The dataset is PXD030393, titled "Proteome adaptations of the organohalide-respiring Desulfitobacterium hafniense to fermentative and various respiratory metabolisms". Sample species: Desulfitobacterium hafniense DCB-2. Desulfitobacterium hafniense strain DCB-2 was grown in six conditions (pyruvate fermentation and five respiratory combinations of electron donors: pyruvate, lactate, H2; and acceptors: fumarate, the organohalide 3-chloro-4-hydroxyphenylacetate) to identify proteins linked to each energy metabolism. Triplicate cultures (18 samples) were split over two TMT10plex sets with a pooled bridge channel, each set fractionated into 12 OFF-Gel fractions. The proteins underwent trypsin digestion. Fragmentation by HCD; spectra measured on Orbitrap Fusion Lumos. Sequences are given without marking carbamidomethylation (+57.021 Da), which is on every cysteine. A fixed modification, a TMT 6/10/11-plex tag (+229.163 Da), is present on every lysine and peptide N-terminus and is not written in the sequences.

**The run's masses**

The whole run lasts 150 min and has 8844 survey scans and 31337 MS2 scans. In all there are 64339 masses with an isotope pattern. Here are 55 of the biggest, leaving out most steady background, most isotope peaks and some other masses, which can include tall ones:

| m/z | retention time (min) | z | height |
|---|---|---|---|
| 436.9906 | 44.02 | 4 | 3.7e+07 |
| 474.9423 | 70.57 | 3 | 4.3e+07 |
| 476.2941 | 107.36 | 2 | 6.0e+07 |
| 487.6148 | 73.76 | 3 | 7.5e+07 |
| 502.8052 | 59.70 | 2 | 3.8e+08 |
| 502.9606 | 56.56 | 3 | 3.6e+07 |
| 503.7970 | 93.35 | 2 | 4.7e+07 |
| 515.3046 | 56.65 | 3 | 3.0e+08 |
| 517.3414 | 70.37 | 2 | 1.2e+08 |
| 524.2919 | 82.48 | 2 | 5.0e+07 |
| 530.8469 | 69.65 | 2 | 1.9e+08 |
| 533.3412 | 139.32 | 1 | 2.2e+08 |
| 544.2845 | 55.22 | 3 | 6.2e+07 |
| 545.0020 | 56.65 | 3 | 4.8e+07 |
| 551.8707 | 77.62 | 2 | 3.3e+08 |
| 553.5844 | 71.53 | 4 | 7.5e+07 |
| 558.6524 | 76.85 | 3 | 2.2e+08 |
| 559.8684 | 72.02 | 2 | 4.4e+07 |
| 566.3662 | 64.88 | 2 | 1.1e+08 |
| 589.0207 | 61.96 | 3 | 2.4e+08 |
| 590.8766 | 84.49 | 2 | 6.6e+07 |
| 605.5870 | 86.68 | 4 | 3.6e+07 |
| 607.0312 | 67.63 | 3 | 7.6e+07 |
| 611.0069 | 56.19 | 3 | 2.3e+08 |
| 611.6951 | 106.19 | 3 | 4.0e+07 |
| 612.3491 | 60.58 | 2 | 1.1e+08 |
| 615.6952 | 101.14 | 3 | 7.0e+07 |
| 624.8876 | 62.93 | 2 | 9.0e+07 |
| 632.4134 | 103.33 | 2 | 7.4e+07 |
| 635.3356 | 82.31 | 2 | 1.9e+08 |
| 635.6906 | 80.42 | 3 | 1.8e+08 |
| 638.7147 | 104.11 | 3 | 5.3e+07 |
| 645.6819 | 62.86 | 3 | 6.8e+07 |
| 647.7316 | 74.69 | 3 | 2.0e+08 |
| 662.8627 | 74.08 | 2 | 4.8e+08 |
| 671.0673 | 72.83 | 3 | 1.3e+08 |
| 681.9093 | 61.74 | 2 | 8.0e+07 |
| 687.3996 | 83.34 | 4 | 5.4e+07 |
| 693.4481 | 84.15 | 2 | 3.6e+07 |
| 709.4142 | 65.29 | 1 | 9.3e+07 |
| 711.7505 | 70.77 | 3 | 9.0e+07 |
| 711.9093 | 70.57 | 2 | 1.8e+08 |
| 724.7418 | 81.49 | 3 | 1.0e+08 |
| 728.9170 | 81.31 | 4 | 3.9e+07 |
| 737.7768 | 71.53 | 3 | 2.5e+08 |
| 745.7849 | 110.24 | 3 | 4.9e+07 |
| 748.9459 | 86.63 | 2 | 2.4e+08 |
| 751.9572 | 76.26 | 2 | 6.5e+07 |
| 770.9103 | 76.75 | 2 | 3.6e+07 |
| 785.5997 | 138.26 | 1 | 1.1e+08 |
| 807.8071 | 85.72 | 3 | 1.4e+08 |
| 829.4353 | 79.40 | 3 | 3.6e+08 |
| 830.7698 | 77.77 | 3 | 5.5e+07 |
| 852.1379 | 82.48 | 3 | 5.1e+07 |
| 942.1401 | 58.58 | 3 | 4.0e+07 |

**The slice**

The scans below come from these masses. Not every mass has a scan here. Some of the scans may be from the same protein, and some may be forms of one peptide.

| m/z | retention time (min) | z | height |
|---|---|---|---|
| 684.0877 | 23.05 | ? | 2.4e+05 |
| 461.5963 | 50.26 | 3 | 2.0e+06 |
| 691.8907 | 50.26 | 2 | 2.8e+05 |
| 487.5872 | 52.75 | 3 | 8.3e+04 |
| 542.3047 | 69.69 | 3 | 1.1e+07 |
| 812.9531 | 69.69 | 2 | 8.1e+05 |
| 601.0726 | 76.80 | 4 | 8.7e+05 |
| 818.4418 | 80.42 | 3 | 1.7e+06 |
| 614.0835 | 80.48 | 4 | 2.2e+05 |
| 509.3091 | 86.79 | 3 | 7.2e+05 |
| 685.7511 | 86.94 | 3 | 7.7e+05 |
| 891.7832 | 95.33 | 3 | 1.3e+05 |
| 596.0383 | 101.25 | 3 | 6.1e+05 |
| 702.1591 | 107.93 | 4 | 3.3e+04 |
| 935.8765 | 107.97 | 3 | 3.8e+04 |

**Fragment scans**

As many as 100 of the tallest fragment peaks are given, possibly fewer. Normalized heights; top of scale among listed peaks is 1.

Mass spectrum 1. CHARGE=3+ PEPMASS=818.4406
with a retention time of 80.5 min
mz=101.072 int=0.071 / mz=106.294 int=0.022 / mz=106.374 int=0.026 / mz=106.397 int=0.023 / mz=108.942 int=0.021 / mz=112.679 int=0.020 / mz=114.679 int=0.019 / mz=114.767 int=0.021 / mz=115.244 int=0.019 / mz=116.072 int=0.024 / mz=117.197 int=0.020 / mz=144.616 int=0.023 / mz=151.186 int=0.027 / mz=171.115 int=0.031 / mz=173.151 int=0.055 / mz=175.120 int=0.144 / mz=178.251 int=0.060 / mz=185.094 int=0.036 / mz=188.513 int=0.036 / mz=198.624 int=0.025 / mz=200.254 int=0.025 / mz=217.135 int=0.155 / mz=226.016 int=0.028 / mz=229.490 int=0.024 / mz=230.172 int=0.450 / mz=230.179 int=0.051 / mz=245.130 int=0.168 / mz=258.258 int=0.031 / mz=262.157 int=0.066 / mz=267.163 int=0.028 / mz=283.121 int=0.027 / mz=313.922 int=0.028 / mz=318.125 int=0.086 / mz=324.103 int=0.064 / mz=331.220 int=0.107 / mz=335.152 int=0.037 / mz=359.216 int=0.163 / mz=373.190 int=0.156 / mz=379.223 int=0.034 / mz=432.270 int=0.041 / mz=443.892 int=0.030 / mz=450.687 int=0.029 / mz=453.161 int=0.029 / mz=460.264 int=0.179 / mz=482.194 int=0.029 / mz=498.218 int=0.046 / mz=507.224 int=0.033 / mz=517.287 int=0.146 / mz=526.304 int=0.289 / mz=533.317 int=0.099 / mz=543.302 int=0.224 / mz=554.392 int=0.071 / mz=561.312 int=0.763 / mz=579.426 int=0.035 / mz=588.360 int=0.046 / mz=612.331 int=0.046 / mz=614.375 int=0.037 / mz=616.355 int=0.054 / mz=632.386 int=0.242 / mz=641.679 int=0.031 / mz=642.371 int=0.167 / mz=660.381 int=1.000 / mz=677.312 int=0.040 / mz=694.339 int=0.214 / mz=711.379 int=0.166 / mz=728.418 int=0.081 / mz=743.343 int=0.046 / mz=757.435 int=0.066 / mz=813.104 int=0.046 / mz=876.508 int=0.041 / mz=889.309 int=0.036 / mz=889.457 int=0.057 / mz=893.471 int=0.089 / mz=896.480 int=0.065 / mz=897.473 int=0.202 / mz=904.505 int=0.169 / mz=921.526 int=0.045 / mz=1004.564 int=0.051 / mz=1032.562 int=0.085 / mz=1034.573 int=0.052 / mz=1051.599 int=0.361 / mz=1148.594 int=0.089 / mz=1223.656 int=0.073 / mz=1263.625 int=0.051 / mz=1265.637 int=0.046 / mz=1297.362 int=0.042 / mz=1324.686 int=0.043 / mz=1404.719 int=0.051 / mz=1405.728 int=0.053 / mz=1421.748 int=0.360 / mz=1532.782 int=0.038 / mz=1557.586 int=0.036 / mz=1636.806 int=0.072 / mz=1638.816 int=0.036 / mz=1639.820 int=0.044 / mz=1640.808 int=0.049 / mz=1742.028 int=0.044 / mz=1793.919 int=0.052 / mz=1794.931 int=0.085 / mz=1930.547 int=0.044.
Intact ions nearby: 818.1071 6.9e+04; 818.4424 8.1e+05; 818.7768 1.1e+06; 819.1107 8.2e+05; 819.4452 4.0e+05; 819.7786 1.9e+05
Sequence: ETTVPFQPTGDKPVYCR, 0.99
Protein: Uncharacterized protein (Dhaf_1141, B8FZX6)
Peak assignments: imm. Q 101.07; y1 175.12; internal PF-CO 217.14; tag ion 230.17; internal PF 245.13; y2-NH3 318.13; internal YC 324.10; a1 331.22; y2 335.15; b1 359.22; internal PFQ 373.19; a2 432.27; b2 460.26; y3 498.22; y6²⁺ 526.30; a3 533.32; b3-H2O 543.30; internal KPV 554.39; b3 561.31; y8²⁺ 612.33; a4 632.39; b4-H2O 642.37; b4 660.38; y5-NH3 677.31; y5 694.34; y10²⁺ 711.38; internal PTGDK 728.42; b5 757.44; a6 876.51; y13²⁺ 897.47; b6 904.51; a7 1004.56; b7 1032.56; y6-NH3 1034.57; y6 1051.60; y8 1223.66; y9 1324.69; y10-NH3 1404.72; y10-NH3 13C 1405.73; y10 1421.75; y11-NH3 1532.78; y13 1793.92; y13 13C 1794.93

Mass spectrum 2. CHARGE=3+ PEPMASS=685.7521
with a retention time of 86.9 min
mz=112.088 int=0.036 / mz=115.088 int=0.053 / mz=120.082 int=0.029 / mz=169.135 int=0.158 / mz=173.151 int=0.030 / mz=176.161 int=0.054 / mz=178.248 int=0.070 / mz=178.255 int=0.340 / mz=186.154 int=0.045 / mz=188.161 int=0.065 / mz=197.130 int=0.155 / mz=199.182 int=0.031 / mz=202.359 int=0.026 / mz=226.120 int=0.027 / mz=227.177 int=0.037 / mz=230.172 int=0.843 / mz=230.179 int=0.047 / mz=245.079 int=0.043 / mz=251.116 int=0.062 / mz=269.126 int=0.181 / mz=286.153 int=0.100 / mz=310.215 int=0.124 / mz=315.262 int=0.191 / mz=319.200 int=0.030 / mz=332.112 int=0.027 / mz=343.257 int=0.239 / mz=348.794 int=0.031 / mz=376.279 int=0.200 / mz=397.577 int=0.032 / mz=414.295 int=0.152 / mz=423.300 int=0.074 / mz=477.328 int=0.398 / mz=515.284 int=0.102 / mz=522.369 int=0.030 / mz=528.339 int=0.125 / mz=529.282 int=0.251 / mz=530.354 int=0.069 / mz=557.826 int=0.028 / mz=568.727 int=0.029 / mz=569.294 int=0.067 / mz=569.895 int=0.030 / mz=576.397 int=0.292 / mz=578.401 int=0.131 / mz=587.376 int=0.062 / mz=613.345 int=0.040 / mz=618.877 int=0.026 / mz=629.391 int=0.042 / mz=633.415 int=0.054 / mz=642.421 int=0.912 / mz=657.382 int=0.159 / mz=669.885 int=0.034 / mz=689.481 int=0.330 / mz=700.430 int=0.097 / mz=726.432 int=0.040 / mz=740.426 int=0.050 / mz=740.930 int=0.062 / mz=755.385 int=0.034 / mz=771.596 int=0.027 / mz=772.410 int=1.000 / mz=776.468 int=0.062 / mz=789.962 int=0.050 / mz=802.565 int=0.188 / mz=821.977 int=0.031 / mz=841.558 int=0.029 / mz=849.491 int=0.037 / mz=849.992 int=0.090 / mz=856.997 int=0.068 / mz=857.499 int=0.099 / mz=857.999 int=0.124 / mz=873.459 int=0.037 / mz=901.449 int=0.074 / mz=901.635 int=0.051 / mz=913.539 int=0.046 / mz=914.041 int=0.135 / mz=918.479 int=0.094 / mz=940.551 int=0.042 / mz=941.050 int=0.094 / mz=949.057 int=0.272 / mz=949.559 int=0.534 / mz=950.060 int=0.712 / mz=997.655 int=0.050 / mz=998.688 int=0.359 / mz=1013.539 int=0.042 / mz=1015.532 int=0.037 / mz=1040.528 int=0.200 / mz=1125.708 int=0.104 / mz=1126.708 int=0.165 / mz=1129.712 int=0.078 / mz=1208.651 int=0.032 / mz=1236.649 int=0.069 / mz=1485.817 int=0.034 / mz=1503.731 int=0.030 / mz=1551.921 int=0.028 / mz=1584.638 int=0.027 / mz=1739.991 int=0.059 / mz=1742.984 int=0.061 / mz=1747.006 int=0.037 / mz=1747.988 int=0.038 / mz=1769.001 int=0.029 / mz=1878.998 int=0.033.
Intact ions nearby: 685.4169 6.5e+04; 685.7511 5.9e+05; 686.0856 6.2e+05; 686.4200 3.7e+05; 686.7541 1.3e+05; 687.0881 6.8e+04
Sequence: LANEDERPVILVTK, 0.99
Protein: PhoH family protein (Dhaf_3602, B8FQT2)
Peak assignments: imm. R-NH3 112.09; internal PV-CO 169.14; internal PV 197.13; internal IL-CO 199.18; internal IL 227.18; tag ion 230.17; internal ED 245.08; internal ER 286.15; internal PVI 310.22; a1 315.26; b1 343.26; y1 376.28; b2 414.30; internal PVIL 423.30; y2 477.33; internal PVILV 522.37; b3 528.34; b7²⁺ 529.28; b8-NH3²⁺ 569.29; y3 576.40; a4 629.39; y9-H2O²⁺ 633.42; y9²⁺ 642.42; b4 657.38; y4 689.48; b11²⁺ 740.43; b11²⁺ 13C 740.93; b5-NH3 755.39; b5 772.41; b12²⁺ 789.96; y5 802.57; y13²⁺ 857.00; y13²⁺ 13C 857.50; y13²⁺ 13C2 858.00; a6 873.46; b6 901.45; y6 901.64; y7 998.69; b7-NH3 1040.53; b9-NH3 1236.65

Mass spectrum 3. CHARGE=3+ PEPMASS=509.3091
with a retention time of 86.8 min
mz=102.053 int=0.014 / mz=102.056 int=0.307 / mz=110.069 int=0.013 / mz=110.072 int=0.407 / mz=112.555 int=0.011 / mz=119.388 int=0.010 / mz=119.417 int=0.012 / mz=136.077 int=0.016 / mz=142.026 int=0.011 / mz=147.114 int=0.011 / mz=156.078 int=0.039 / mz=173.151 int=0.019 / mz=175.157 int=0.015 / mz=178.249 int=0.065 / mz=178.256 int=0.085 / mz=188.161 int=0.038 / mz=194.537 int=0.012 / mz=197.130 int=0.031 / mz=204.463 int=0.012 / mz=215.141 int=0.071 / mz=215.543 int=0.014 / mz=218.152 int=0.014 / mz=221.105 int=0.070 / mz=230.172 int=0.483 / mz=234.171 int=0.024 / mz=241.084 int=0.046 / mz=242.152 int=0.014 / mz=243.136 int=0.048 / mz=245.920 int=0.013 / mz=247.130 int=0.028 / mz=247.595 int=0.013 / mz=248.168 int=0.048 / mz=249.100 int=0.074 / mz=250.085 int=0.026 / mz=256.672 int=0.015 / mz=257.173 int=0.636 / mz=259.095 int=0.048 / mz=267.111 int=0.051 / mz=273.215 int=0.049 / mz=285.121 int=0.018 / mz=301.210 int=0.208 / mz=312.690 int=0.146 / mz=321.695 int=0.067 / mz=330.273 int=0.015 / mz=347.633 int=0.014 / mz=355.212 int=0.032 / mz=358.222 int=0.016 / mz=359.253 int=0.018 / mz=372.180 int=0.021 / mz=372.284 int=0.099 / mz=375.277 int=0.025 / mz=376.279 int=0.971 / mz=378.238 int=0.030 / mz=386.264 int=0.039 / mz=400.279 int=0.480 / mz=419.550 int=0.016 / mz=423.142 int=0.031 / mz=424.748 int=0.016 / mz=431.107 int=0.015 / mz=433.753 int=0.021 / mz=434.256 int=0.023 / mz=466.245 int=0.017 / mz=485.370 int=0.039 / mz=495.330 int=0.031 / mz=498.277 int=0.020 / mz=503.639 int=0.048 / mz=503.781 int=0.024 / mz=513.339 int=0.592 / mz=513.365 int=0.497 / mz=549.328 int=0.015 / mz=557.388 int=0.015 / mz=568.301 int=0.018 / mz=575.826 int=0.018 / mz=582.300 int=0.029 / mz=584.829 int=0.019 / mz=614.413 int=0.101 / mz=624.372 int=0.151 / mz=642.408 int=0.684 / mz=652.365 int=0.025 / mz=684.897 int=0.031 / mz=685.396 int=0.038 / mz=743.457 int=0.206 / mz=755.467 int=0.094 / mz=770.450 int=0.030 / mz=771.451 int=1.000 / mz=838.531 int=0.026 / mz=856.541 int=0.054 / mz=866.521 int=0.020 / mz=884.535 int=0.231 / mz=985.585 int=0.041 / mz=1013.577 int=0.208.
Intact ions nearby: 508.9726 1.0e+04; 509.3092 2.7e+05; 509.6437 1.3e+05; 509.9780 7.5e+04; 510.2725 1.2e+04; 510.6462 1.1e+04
Sequence: AVLEELEHK, 0.99
Protein: PhoH family protein (Dhaf_3602, B8FQT2)
Peak assignments: imm. E 102.06; imm. H 110.07; internal LE-CO 215.14; tag ion 230.17; internal EE-H2O 241.08; internal LE 243.14; internal EH-H2O 249.10; y2²⁺ 257.17; internal EE 259.10; internal EH 267.11; a1 273.22; b1 301.21; y3-H2O²⁺ 312.69; y3²⁺ 321.70; y1-NH3 359.25; internal LEE 372.18; a2 372.28; y1 376.28; y4²⁺ 378.24; b2 400.28; y5-H2O²⁺ 433.75; y5-H2O²⁺ 13C 434.26; a3 485.37; y2-H2O 495.33; y6-H2O²⁺ 498.28; y2 513.34; b3 513.37; b8²⁺ 575.83; a4 614.41; y3-H2O 624.37; b4 642.41; a5 743.46; y4 755.47; b5 771.45; a6 856.54; b6-H2O 866.52; b6 884.54; a7 985.59; b7 1013.58

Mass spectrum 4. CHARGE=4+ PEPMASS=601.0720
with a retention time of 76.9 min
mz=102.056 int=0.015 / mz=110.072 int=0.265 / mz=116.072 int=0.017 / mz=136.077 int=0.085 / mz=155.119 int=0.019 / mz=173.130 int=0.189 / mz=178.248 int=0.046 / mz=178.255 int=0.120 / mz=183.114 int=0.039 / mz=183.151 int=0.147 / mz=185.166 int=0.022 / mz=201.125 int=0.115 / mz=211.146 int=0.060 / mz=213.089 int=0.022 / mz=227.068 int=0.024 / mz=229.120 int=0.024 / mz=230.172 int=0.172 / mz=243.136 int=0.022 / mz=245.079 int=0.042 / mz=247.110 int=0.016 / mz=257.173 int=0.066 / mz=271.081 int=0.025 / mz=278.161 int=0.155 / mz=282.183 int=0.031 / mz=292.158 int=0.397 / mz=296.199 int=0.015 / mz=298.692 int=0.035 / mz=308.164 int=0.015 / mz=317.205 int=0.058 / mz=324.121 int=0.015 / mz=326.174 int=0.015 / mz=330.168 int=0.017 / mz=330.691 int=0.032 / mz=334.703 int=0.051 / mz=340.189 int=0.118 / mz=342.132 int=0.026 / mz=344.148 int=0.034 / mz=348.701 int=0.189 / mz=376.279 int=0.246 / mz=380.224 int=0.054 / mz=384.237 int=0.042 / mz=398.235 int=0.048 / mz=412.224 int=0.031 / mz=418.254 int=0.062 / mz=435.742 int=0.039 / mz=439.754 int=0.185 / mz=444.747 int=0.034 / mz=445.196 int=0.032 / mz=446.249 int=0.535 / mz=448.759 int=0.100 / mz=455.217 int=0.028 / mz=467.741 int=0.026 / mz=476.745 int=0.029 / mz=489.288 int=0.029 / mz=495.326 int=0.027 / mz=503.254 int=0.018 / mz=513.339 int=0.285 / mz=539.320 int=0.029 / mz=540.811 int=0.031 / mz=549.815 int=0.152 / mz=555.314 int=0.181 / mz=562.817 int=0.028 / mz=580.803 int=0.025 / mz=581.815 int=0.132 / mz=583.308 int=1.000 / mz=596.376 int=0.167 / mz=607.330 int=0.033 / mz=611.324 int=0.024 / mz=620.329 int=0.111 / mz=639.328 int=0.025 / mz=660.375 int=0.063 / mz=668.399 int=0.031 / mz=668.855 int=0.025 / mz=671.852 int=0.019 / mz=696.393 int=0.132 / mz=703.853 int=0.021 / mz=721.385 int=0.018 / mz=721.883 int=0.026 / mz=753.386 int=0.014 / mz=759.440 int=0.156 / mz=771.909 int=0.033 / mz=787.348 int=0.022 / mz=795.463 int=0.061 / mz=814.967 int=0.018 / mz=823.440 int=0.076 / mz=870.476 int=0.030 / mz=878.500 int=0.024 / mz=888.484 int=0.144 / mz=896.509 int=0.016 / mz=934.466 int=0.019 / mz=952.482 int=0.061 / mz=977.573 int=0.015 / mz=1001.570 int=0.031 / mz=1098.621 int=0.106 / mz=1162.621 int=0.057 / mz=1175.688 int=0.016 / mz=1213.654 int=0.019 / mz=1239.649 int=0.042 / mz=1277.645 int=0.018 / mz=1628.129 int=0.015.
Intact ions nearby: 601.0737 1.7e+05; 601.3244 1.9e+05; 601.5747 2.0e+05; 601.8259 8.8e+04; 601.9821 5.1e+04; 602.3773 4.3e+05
Sequence: SEHIVTVEDPIEYM[+15.9949]HK, 0.99
Protein: Twitching motility protein (Dhaf_3527, B8FQ84)
Peak assignments: imm. E 102.06; imm. H 110.07; imm. Y 136.08; internal VT-CO 173.13; internal VT-H2O 183.11; internal PI-CO 183.15; internal VT 201.13; internal PI 211.15; internal DP 213.09; internal ED-H2O 227.07; internal VE 229.12; tag ion 230.17; internal IE 243.14; internal ED 245.08; y2²⁺ 257.17; b3²⁺ 292.16; y3-CH4SO²⁺ 298.69; b1 317.21; internal EDP-H2O 324.12; internal DPI 326.17; internal TVE 330.17; y3²⁺ 330.69; internal PIE 340.19; internal EDP 342.13; internal VED 344.15; b4²⁺ 348.70; y1 376.28; y4-CH4SO²⁺ 380.22; b5²⁺ 398.24; y4²⁺ 412.22; a2 418.25; b6-H2O²⁺ 439.75; y5-CH4SO²⁺ 444.75; internal TVED 445.20; b2 446.25; b6²⁺ 448.76; internal EDPI 455.22; y5-H2O²⁺ 467.74; y5²⁺ 476.75; b7-H2O²⁺ 489.29; y2-H2O 495.33; internal PIEY 503.25; y2 513.34; y7-CH4SO²⁺ 549.82; a3 555.31; b8²⁺ 562.82; y7²⁺ 581.82; b3 583.31; y3-CH4SO 596.38; y8-CH4SO²⁺ 607.33; b9-H2O²⁺ 611.32; b9²⁺ 620.33; y8²⁺ 639.33; y3 660.38; a4 668.40; b10²⁺ 668.86; y9-CH4SO²⁺ 671.85; b4 696.39; y9²⁺ 703.85; y10-CH4SO²⁺ 721.39; y10-CH4SO²⁺ 13C 721.88; y10²⁺ 753.39; y4-CH4SO 759.44; internal PIEYM[+15.9949]H 787.35; b5 795.46; y4 823.44; b6-H2O 878.50; y5-CH4SO 888.48; b6 896.51; y5-H2O 934.47; y5 952.48; b7-H2O 977.57; y6-CH4SO 1001.57; y7-CH4SO 1098.62; y7 1162.62; y8-CH4SO 1213.65; b9 1239.65; y8 1277.65

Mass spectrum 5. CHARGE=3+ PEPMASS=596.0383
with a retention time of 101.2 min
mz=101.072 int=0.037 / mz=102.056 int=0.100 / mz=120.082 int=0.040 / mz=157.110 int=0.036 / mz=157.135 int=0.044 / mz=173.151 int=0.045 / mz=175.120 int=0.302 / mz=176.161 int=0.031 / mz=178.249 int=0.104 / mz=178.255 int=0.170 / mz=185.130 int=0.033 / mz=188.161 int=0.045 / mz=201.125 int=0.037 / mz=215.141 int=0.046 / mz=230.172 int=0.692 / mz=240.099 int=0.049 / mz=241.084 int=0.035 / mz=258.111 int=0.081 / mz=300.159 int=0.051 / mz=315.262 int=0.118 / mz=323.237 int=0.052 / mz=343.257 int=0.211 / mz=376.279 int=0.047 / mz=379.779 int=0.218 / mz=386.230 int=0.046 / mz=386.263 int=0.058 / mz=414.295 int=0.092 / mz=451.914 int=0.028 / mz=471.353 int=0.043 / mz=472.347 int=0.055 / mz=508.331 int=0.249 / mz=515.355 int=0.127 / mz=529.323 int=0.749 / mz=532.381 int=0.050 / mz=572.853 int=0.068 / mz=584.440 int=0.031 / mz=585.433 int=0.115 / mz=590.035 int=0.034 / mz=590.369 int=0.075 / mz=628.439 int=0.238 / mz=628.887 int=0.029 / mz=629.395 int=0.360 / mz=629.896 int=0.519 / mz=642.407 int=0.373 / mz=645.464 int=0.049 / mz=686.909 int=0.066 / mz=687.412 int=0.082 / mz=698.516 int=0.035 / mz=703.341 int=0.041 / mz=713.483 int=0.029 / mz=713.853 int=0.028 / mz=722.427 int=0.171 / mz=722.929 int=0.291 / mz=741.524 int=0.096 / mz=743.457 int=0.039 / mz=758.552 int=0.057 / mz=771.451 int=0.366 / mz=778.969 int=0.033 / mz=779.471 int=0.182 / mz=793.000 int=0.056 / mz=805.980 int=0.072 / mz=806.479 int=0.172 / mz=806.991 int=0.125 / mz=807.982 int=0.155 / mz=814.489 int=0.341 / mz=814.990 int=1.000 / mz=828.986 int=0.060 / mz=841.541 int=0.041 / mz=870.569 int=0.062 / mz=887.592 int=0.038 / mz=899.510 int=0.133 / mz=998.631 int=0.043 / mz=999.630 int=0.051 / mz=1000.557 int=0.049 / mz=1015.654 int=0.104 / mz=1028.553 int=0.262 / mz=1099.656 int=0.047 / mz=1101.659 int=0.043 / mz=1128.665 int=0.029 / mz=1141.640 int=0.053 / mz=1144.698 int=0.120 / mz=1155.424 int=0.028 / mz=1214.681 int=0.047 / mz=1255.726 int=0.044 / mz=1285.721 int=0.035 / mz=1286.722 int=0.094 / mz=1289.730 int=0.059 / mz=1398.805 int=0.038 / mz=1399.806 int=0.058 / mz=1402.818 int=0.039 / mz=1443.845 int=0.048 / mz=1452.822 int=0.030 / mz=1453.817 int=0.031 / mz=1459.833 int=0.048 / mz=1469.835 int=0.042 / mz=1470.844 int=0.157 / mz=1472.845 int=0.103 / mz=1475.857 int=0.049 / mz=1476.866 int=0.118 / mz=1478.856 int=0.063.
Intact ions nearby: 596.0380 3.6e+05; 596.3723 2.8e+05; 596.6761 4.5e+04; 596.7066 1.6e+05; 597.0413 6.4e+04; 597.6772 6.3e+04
Sequence: LADIEQEILKR, 0.99
Protein: Hydro-lyase, Fe-S type, tartrate/fumarate subfamily, alpha subunit (Dhaf_4397, B8FVK0)
Peak assignments: imm. Q 101.07; imm. E 102.06; y1-H2O 157.11; y1 175.12; tag ion 230.17; internal EQ-H2O 240.10; internal EQ 258.11; internal ADI 300.16; a1 315.26; y3²⁺ 323.24; b1 343.26; y4²⁺ 379.78; b2 414.30; internal LK 471.35; y6²⁺ 508.33; y2-NH3 515.36; b3 529.32; y2 532.38; y7²⁺ 572.85; internal ILK 584.44; precursor-H2O³⁺ 590.04; y3-NH3 628.44; y8²⁺ 629.40; y8²⁺ 13C 629.90; b4 642.41; y3 645.46; y9²⁺ 686.91; y9²⁺ 13C 687.41; internal EILK 713.48; y10²⁺ 722.43; y10²⁺ 13C 722.93; y4-NH3 741.52; a5 743.46; y4 758.55; b5 771.45; y5-NH3 870.57; y5 887.59; b6 899.51; y6-NH3 998.63; y6-NH3 13C 999.63; a7 1000.56; y6 1015.65; b7 1028.55; b8 1141.64; y7 1144.70; y10 1443.85

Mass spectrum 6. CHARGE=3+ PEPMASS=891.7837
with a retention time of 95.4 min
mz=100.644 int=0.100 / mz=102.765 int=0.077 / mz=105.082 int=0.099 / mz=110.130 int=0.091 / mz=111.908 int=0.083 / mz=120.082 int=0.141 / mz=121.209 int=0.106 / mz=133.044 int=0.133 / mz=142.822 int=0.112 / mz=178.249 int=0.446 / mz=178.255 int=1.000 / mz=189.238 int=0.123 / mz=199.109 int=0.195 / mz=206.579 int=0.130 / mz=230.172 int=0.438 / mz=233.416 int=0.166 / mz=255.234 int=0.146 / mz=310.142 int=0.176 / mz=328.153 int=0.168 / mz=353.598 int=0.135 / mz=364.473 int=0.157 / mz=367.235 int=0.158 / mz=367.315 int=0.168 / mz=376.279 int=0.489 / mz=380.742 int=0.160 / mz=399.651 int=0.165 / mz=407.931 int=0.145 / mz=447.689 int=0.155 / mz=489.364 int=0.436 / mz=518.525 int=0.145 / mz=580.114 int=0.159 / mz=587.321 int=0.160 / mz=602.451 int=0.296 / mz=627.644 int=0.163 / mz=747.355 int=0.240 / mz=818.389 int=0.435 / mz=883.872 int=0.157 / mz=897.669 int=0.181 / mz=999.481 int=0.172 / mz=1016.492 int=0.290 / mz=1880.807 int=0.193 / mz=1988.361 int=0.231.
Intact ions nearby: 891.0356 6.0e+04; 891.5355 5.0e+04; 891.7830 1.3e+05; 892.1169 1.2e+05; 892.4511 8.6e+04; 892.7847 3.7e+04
Sequence: HYGCAPTPTEFECYELLK, 0.90
Protein: Metal dependent phosphohydrolase (Dhaf_3139, B8G0A1)
Peak assignments: imm. F 120.08; imm. C(cam) 133.04; tag ion 230.17; internal PTE-H2O 310.14; internal PTE 328.15; b1 367.24; y1 376.28; y2 489.36; b3 587.32; y3 602.45; b4 747.36; b5 818.39; b7 1016.49

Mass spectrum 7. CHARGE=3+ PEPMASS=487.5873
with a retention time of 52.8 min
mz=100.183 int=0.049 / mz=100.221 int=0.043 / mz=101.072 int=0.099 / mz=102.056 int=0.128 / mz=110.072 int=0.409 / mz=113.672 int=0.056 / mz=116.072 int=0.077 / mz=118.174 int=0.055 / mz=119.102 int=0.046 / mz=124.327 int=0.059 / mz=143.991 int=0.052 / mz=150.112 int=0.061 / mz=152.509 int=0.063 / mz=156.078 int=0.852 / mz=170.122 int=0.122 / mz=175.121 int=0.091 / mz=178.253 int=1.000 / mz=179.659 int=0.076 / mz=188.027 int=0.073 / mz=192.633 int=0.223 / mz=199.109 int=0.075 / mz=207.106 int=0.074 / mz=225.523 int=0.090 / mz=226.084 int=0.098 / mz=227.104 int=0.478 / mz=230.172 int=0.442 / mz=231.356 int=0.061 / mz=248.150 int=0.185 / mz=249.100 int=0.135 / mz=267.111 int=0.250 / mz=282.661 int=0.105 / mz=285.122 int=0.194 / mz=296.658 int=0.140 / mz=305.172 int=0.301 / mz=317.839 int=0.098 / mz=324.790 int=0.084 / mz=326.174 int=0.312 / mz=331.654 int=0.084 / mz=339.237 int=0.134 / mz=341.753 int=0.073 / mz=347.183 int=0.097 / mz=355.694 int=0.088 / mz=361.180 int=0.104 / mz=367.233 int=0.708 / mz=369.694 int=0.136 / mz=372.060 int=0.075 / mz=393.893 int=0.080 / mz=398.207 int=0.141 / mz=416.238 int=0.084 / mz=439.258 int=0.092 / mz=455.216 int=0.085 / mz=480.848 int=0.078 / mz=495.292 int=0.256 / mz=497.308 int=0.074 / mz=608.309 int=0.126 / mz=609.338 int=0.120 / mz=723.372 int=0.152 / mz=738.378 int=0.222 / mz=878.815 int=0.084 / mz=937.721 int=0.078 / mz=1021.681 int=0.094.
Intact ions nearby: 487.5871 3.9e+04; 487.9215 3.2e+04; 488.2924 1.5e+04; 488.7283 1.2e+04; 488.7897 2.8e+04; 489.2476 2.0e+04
Sequence: HQNEPEVLEH, 0.99
Protein: Metal dependent phosphohydrolase (Dhaf_3139, B8G0A1)
Peak assignments: imm. Q 101.07; imm. E 102.06; imm. H 110.07; y1 156.08; internal EP-CO 199.11; internal EP 227.10; tag ion 230.17; b2²⁺ 248.15; y2-H2O 267.11; y2 285.12; b3-NH3²⁺ 296.66; b3²⁺ 305.17; internal PEV 326.17; a1 339.24; b4-NH3²⁺ 361.18; b1 367.23; b4²⁺ 369.69; y3 398.21; internal PEVL 439.26; internal EPEV 455.22; b2 495.29; y5-H2O 608.31; b3 609.34; y6 723.37; b4 738.38

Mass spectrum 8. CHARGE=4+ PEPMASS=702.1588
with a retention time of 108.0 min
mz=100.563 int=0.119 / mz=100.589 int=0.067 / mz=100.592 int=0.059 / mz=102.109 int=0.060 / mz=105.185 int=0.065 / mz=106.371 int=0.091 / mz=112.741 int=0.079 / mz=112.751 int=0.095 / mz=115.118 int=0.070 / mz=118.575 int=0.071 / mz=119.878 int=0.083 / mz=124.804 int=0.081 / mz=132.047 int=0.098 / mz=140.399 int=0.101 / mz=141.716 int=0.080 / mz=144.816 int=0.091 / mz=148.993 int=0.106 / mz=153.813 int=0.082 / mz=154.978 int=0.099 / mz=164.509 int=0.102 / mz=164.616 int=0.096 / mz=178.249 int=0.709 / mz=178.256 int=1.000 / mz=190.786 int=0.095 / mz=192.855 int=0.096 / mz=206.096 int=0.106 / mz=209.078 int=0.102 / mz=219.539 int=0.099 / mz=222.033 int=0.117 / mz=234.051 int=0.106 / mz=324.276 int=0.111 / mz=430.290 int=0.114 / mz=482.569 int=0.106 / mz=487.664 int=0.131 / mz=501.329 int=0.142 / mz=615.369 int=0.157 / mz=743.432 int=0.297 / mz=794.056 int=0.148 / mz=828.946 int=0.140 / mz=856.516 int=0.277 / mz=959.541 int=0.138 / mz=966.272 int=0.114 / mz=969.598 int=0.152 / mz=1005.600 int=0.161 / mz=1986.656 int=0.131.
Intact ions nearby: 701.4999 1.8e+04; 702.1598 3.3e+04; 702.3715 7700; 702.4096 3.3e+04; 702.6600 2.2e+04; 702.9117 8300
Sequence: SIANQLIIIDEAQNLNAHELK, 0.90
Protein: PhoH family protein (Dhaf_3602, B8FQT2)
Peak assignments: b2 430.29; b3 501.33; b4 615.37; b5 743.43; b6 856.52; b7 969.60

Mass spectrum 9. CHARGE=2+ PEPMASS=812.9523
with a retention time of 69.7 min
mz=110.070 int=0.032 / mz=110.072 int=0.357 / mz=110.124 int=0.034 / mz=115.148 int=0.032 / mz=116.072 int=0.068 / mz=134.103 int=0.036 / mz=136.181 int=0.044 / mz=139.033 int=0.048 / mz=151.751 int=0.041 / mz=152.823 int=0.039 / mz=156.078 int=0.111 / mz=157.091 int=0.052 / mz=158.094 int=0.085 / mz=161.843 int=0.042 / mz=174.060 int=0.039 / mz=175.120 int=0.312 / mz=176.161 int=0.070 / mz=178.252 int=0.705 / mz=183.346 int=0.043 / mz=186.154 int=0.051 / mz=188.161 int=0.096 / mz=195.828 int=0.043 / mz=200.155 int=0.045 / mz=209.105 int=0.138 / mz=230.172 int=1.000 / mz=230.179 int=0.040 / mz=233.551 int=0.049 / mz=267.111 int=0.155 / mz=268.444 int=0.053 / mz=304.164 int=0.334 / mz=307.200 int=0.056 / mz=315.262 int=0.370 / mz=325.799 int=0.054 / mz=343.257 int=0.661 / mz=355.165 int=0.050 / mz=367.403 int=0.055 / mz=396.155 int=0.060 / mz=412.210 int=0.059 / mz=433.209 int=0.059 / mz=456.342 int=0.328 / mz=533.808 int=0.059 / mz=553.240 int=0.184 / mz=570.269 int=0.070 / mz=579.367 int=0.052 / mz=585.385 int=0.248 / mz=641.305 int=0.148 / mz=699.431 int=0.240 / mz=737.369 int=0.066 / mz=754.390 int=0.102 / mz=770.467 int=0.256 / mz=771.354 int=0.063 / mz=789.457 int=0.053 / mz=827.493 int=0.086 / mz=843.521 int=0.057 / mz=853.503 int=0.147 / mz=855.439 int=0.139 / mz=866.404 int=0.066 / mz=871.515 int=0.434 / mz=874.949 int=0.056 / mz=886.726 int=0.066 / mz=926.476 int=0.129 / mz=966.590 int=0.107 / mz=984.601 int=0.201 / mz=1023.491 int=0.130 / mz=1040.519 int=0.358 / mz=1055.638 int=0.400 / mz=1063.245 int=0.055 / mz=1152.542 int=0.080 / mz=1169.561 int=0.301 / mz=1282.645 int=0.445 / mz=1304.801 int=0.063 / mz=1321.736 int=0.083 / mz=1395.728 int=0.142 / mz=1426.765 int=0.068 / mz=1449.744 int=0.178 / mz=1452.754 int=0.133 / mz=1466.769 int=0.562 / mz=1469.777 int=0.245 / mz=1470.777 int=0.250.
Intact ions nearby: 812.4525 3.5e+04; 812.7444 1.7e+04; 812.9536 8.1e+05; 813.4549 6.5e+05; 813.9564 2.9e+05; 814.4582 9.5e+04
Sequence: LIENATIAHEER, 0.99
Protein: Hydro-lyase, Fe-S type, tartrate/fumarate subfamily, alpha subunit (Dhaf_4397, B8FVK0)
Peak assignments: imm. H 110.07; y1-NH3 158.09; y1 175.12; internal AH 209.11; tag ion 230.17; internal HE 267.11; y2 304.16; a1 315.26; b1 343.26; internal HEE 396.16; y3 433.21; b2 456.34; y4-NH3 553.24; y4 570.27; b3 585.39; y5 641.31; b4 699.43; y6-NH3 737.37; y6 754.39; b5 770.47; a6 843.52; b6-H2O 853.50; y7 855.44; b6 871.52; y8 926.48; b7-H2O 966.59; b7 984.60; y9-NH3 1023.49; y9 1040.52; b8 1055.64; y10-NH3 1152.54; y10 1169.56; y11 1282.65; b10 1321.74

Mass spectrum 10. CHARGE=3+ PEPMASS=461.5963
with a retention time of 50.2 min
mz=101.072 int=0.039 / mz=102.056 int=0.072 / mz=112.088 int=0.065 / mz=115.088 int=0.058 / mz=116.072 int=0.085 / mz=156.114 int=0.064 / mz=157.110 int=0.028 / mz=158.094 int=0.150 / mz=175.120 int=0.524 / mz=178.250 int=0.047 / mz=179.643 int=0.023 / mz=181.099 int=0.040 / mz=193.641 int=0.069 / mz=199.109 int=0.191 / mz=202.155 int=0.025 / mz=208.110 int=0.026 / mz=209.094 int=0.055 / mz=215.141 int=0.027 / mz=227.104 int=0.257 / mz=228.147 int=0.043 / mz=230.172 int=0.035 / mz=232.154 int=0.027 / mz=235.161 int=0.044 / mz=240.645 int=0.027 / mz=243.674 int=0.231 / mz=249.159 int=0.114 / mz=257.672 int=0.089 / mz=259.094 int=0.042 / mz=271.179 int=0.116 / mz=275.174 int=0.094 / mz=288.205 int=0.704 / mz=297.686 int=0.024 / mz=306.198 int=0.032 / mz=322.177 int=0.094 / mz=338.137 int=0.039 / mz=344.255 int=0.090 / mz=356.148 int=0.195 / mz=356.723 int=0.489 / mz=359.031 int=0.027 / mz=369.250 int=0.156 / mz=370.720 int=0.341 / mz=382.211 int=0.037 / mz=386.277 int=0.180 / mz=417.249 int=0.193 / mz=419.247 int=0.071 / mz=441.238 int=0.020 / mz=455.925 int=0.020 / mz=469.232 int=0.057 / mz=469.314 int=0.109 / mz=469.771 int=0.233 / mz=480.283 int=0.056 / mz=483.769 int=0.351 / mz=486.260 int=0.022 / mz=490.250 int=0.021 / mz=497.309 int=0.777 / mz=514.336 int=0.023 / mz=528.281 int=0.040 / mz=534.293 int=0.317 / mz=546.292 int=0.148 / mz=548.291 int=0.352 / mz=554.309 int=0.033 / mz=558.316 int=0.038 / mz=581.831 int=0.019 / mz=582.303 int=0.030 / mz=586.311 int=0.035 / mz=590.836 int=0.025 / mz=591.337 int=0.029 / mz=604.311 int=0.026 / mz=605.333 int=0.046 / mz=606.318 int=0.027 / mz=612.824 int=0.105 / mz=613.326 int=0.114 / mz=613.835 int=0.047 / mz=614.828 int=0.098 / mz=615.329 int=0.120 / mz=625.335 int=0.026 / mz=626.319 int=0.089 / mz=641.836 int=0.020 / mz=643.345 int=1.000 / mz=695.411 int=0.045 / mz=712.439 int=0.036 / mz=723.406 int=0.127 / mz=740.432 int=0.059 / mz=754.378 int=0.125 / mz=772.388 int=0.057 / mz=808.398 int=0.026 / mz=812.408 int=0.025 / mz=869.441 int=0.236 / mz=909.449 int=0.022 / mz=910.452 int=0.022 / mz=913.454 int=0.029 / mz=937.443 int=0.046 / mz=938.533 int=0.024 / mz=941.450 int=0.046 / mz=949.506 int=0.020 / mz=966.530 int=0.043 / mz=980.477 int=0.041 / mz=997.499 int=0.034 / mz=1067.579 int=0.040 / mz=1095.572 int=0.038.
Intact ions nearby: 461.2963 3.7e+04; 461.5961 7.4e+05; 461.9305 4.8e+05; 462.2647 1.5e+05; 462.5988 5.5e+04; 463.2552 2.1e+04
Sequence: RQPEPEELR, 0.99
Protein: Bifunctional purine biosynthesis protein PurH (purH, B8FP05)
Peak assignments: imm. Q 101.07; imm. E 102.06; imm. R-NH3 112.09; y1-H2O 157.11; y1-NH3 158.09; y1 175.12; b1²⁺ 193.64; internal PE-CO 199.11; internal PE-H2O 209.09; internal PE 227.10; tag ion 230.17; b2-NH3²⁺ 249.16; b2²⁺ 257.67; internal EE 259.09; y2-NH3 271.18; y2 288.21; b3-NH3²⁺ 297.69; b3²⁺ 306.20; y5²⁺ 322.18; internal EPE-H2O 338.14; internal EPE 356.15; b4²⁺ 370.72; b1 386.28; y3 417.25; b5²⁺ 419.25; precursor-NH3³⁺ 455.93; internal PEEL 469.23; b6²⁺ 483.77; y8-H2O²⁺ 490.25; b2-NH3 497.31; b2 514.34; y4-H2O 528.28; y4 546.29; b7²⁺ 548.29; y5-H2O 625.34; y5-NH3 626.32; y5 643.35; a4 712.44; b4-NH3 723.41; b4 740.43; y6-H2O 754.38; y6 772.39; y7 869.44; a6 938.53; b6-NH3 949.51; b6 966.53; y8-NH3 980.48; y8 997.50; a7 1067.58; b7 1095.57

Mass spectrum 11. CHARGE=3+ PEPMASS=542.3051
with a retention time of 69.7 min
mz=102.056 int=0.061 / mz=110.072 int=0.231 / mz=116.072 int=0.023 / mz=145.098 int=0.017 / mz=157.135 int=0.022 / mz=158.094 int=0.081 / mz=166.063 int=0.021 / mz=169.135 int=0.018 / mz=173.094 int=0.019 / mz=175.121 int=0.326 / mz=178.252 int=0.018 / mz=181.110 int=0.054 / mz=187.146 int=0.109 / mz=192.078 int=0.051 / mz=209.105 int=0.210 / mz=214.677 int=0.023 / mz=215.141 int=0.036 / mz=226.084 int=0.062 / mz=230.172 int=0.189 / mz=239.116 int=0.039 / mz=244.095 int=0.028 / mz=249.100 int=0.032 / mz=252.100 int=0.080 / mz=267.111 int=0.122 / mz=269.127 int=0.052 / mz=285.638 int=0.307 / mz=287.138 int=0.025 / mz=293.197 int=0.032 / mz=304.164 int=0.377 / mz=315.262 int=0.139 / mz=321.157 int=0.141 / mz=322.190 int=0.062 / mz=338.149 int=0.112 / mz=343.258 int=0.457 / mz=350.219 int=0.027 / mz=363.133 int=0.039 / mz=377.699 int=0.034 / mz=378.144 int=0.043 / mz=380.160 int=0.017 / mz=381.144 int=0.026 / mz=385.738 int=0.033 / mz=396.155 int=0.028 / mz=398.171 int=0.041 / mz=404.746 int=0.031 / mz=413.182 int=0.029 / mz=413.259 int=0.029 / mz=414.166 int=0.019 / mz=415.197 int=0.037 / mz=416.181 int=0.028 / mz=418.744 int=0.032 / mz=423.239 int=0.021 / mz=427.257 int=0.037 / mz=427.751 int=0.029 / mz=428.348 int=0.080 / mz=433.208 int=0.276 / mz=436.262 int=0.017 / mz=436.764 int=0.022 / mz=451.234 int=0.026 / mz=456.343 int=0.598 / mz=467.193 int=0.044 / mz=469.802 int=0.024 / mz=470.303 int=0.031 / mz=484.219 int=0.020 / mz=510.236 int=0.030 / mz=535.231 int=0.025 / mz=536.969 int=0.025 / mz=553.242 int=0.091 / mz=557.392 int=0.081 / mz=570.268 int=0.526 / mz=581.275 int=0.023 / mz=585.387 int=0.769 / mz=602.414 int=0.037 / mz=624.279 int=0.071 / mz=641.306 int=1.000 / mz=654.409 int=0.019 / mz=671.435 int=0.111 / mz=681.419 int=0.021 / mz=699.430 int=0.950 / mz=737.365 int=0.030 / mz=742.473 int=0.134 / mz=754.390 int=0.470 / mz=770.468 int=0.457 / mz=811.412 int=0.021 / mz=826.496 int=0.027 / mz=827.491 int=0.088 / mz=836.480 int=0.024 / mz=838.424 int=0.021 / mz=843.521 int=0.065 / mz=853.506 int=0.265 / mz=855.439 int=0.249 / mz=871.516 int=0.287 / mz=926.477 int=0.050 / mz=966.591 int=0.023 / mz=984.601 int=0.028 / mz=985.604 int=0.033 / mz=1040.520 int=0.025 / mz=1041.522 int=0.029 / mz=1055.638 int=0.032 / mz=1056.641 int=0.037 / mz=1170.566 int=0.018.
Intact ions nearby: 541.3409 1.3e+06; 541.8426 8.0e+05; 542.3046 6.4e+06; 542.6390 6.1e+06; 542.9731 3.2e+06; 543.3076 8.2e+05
The same neutral mass as scan 9, at another charge and at about the same time. The peaks in common include that scan's y2, y3, y4, y5, y6, y7, y8 and y9.
Sequence: LIENATIAHEER, 0.99
Protein: Hydro-lyase, Fe-S type, tartrate/fumarate subfamily, alpha subunit (Dhaf_4397, B8FVK0)
Peak assignments: imm. E 102.06; imm. H 110.07; internal AT-CO 145.10; y1-NH3 158.09; internal AT 173.09; y1 175.12; internal AH-CO 181.11; internal TI-CO 187.15; internal AH 209.11; internal TI 215.14; internal EN-H2O 226.08; tag ion 230.17; internal HE-CO 239.12; internal EN 244.10; internal HE-H2O 249.10; internal HE 267.11; y4²⁺ 285.64; y2-NH3 287.14; y2 304.16; a1 315.26; y5²⁺ 321.16; internal IAH 322.19; internal AHE 338.15; b1 343.26; y6²⁺ 377.70; internal HEE-H2O 378.14; internal HEE 396.16; y3-H2O 415.20; y3-NH3 416.18; internal TIAH 423.24; a2 428.35; y3 433.21; internal IAHE 451.23; b2 456.34; internal AHEE 467.19; y4-NH3 553.24; a3 557.39; y4 570.27; b3 585.39; y5-NH3 624.28; y5 641.31; a4 671.44; b4-H2O 681.42; b4 699.43; y6-NH3 737.37; a5 742.47; y6 754.39; b5 770.47; a6 843.52; b6-H2O 853.51; y7 855.44; b6 871.52; y8 926.48; b7-H2O 966.59; b7 984.60; b7 13C 985.60; y9 1040.52; y9 13C 1041.52; b8 1055.64; b8 13C 1056.64

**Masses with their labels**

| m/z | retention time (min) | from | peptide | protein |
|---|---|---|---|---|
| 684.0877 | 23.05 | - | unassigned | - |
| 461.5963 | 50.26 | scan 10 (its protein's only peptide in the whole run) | RQPEPEELR | purH (rests on one peptide) |
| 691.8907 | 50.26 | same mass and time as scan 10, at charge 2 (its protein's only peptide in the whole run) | RQPEPEELR | purH (rests on one peptide) |
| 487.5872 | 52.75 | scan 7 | HQNEPEVLEH | Metal dependent phosphohydrolase (B8G0A1) |
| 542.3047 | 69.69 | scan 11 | LIENATIAHEER | Hydro-lyase, Fe-S type, tartrate/fumarate subfamily, alpha subunit (B8FVK0) |
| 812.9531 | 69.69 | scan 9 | LIENATIAHEER | Hydro-lyase, Fe-S type, tartrate/fumarate subfamily, alpha subunit (B8FVK0) |
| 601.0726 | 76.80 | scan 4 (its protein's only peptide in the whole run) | SEHIVTVEDPIEYM[+15.9949]HK | Twitching motility protein (B8FQ84) (rests on one peptide) |
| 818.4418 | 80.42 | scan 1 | ETTVPFQPTGDKPVYCR | Uncharacterized protein (B8FZX6) |
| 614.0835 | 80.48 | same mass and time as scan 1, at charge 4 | ETTVPFQPTGDKPVYCR | Uncharacterized protein (B8FZX6) |
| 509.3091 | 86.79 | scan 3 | AVLEELEHK | PhoH family protein (B8FQT2) |
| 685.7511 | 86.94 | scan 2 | LANEDERPVILVTK | PhoH family protein (B8FQT2) |
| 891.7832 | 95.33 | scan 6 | HYGCAPTPTEFECYELLK | Metal dependent phosphohydrolase (B8G0A1) |
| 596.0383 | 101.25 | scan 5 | LADIEQEILKR | Hydro-lyase, Fe-S type, tartrate/fumarate subfamily, alpha subunit (B8FVK0) |
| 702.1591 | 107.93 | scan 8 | SIANQLIIIDEAQNLNAHELK | PhoH family protein (B8FQT2) |
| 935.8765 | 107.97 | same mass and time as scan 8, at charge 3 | SIANQLIIIDEAQNLNAHELK | PhoH family protein (B8FQT2) |

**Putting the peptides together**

- Scans 2, 3 and 8: 3 peptides of PhoH family protein (Dhaf_3602, B8FQT2). These scans cover residues 32-40, 111-124 and 354-374 of its 441 residues.
- Scans 5, 9 and 11: 2 peptides of Hydro-lyase, Fe-S type, tartrate/fumarate subfamily, alpha subunit (Dhaf_4397, B8FVK0). These scans cover residues 52-63 and 221-231 of its 289 residues.
- Scans 6 and 7: 2 peptides of Metal dependent phosphohydrolase (Dhaf_3139, B8G0A1). These scans cover residues 208-225 and 343-352 of its 389 residues.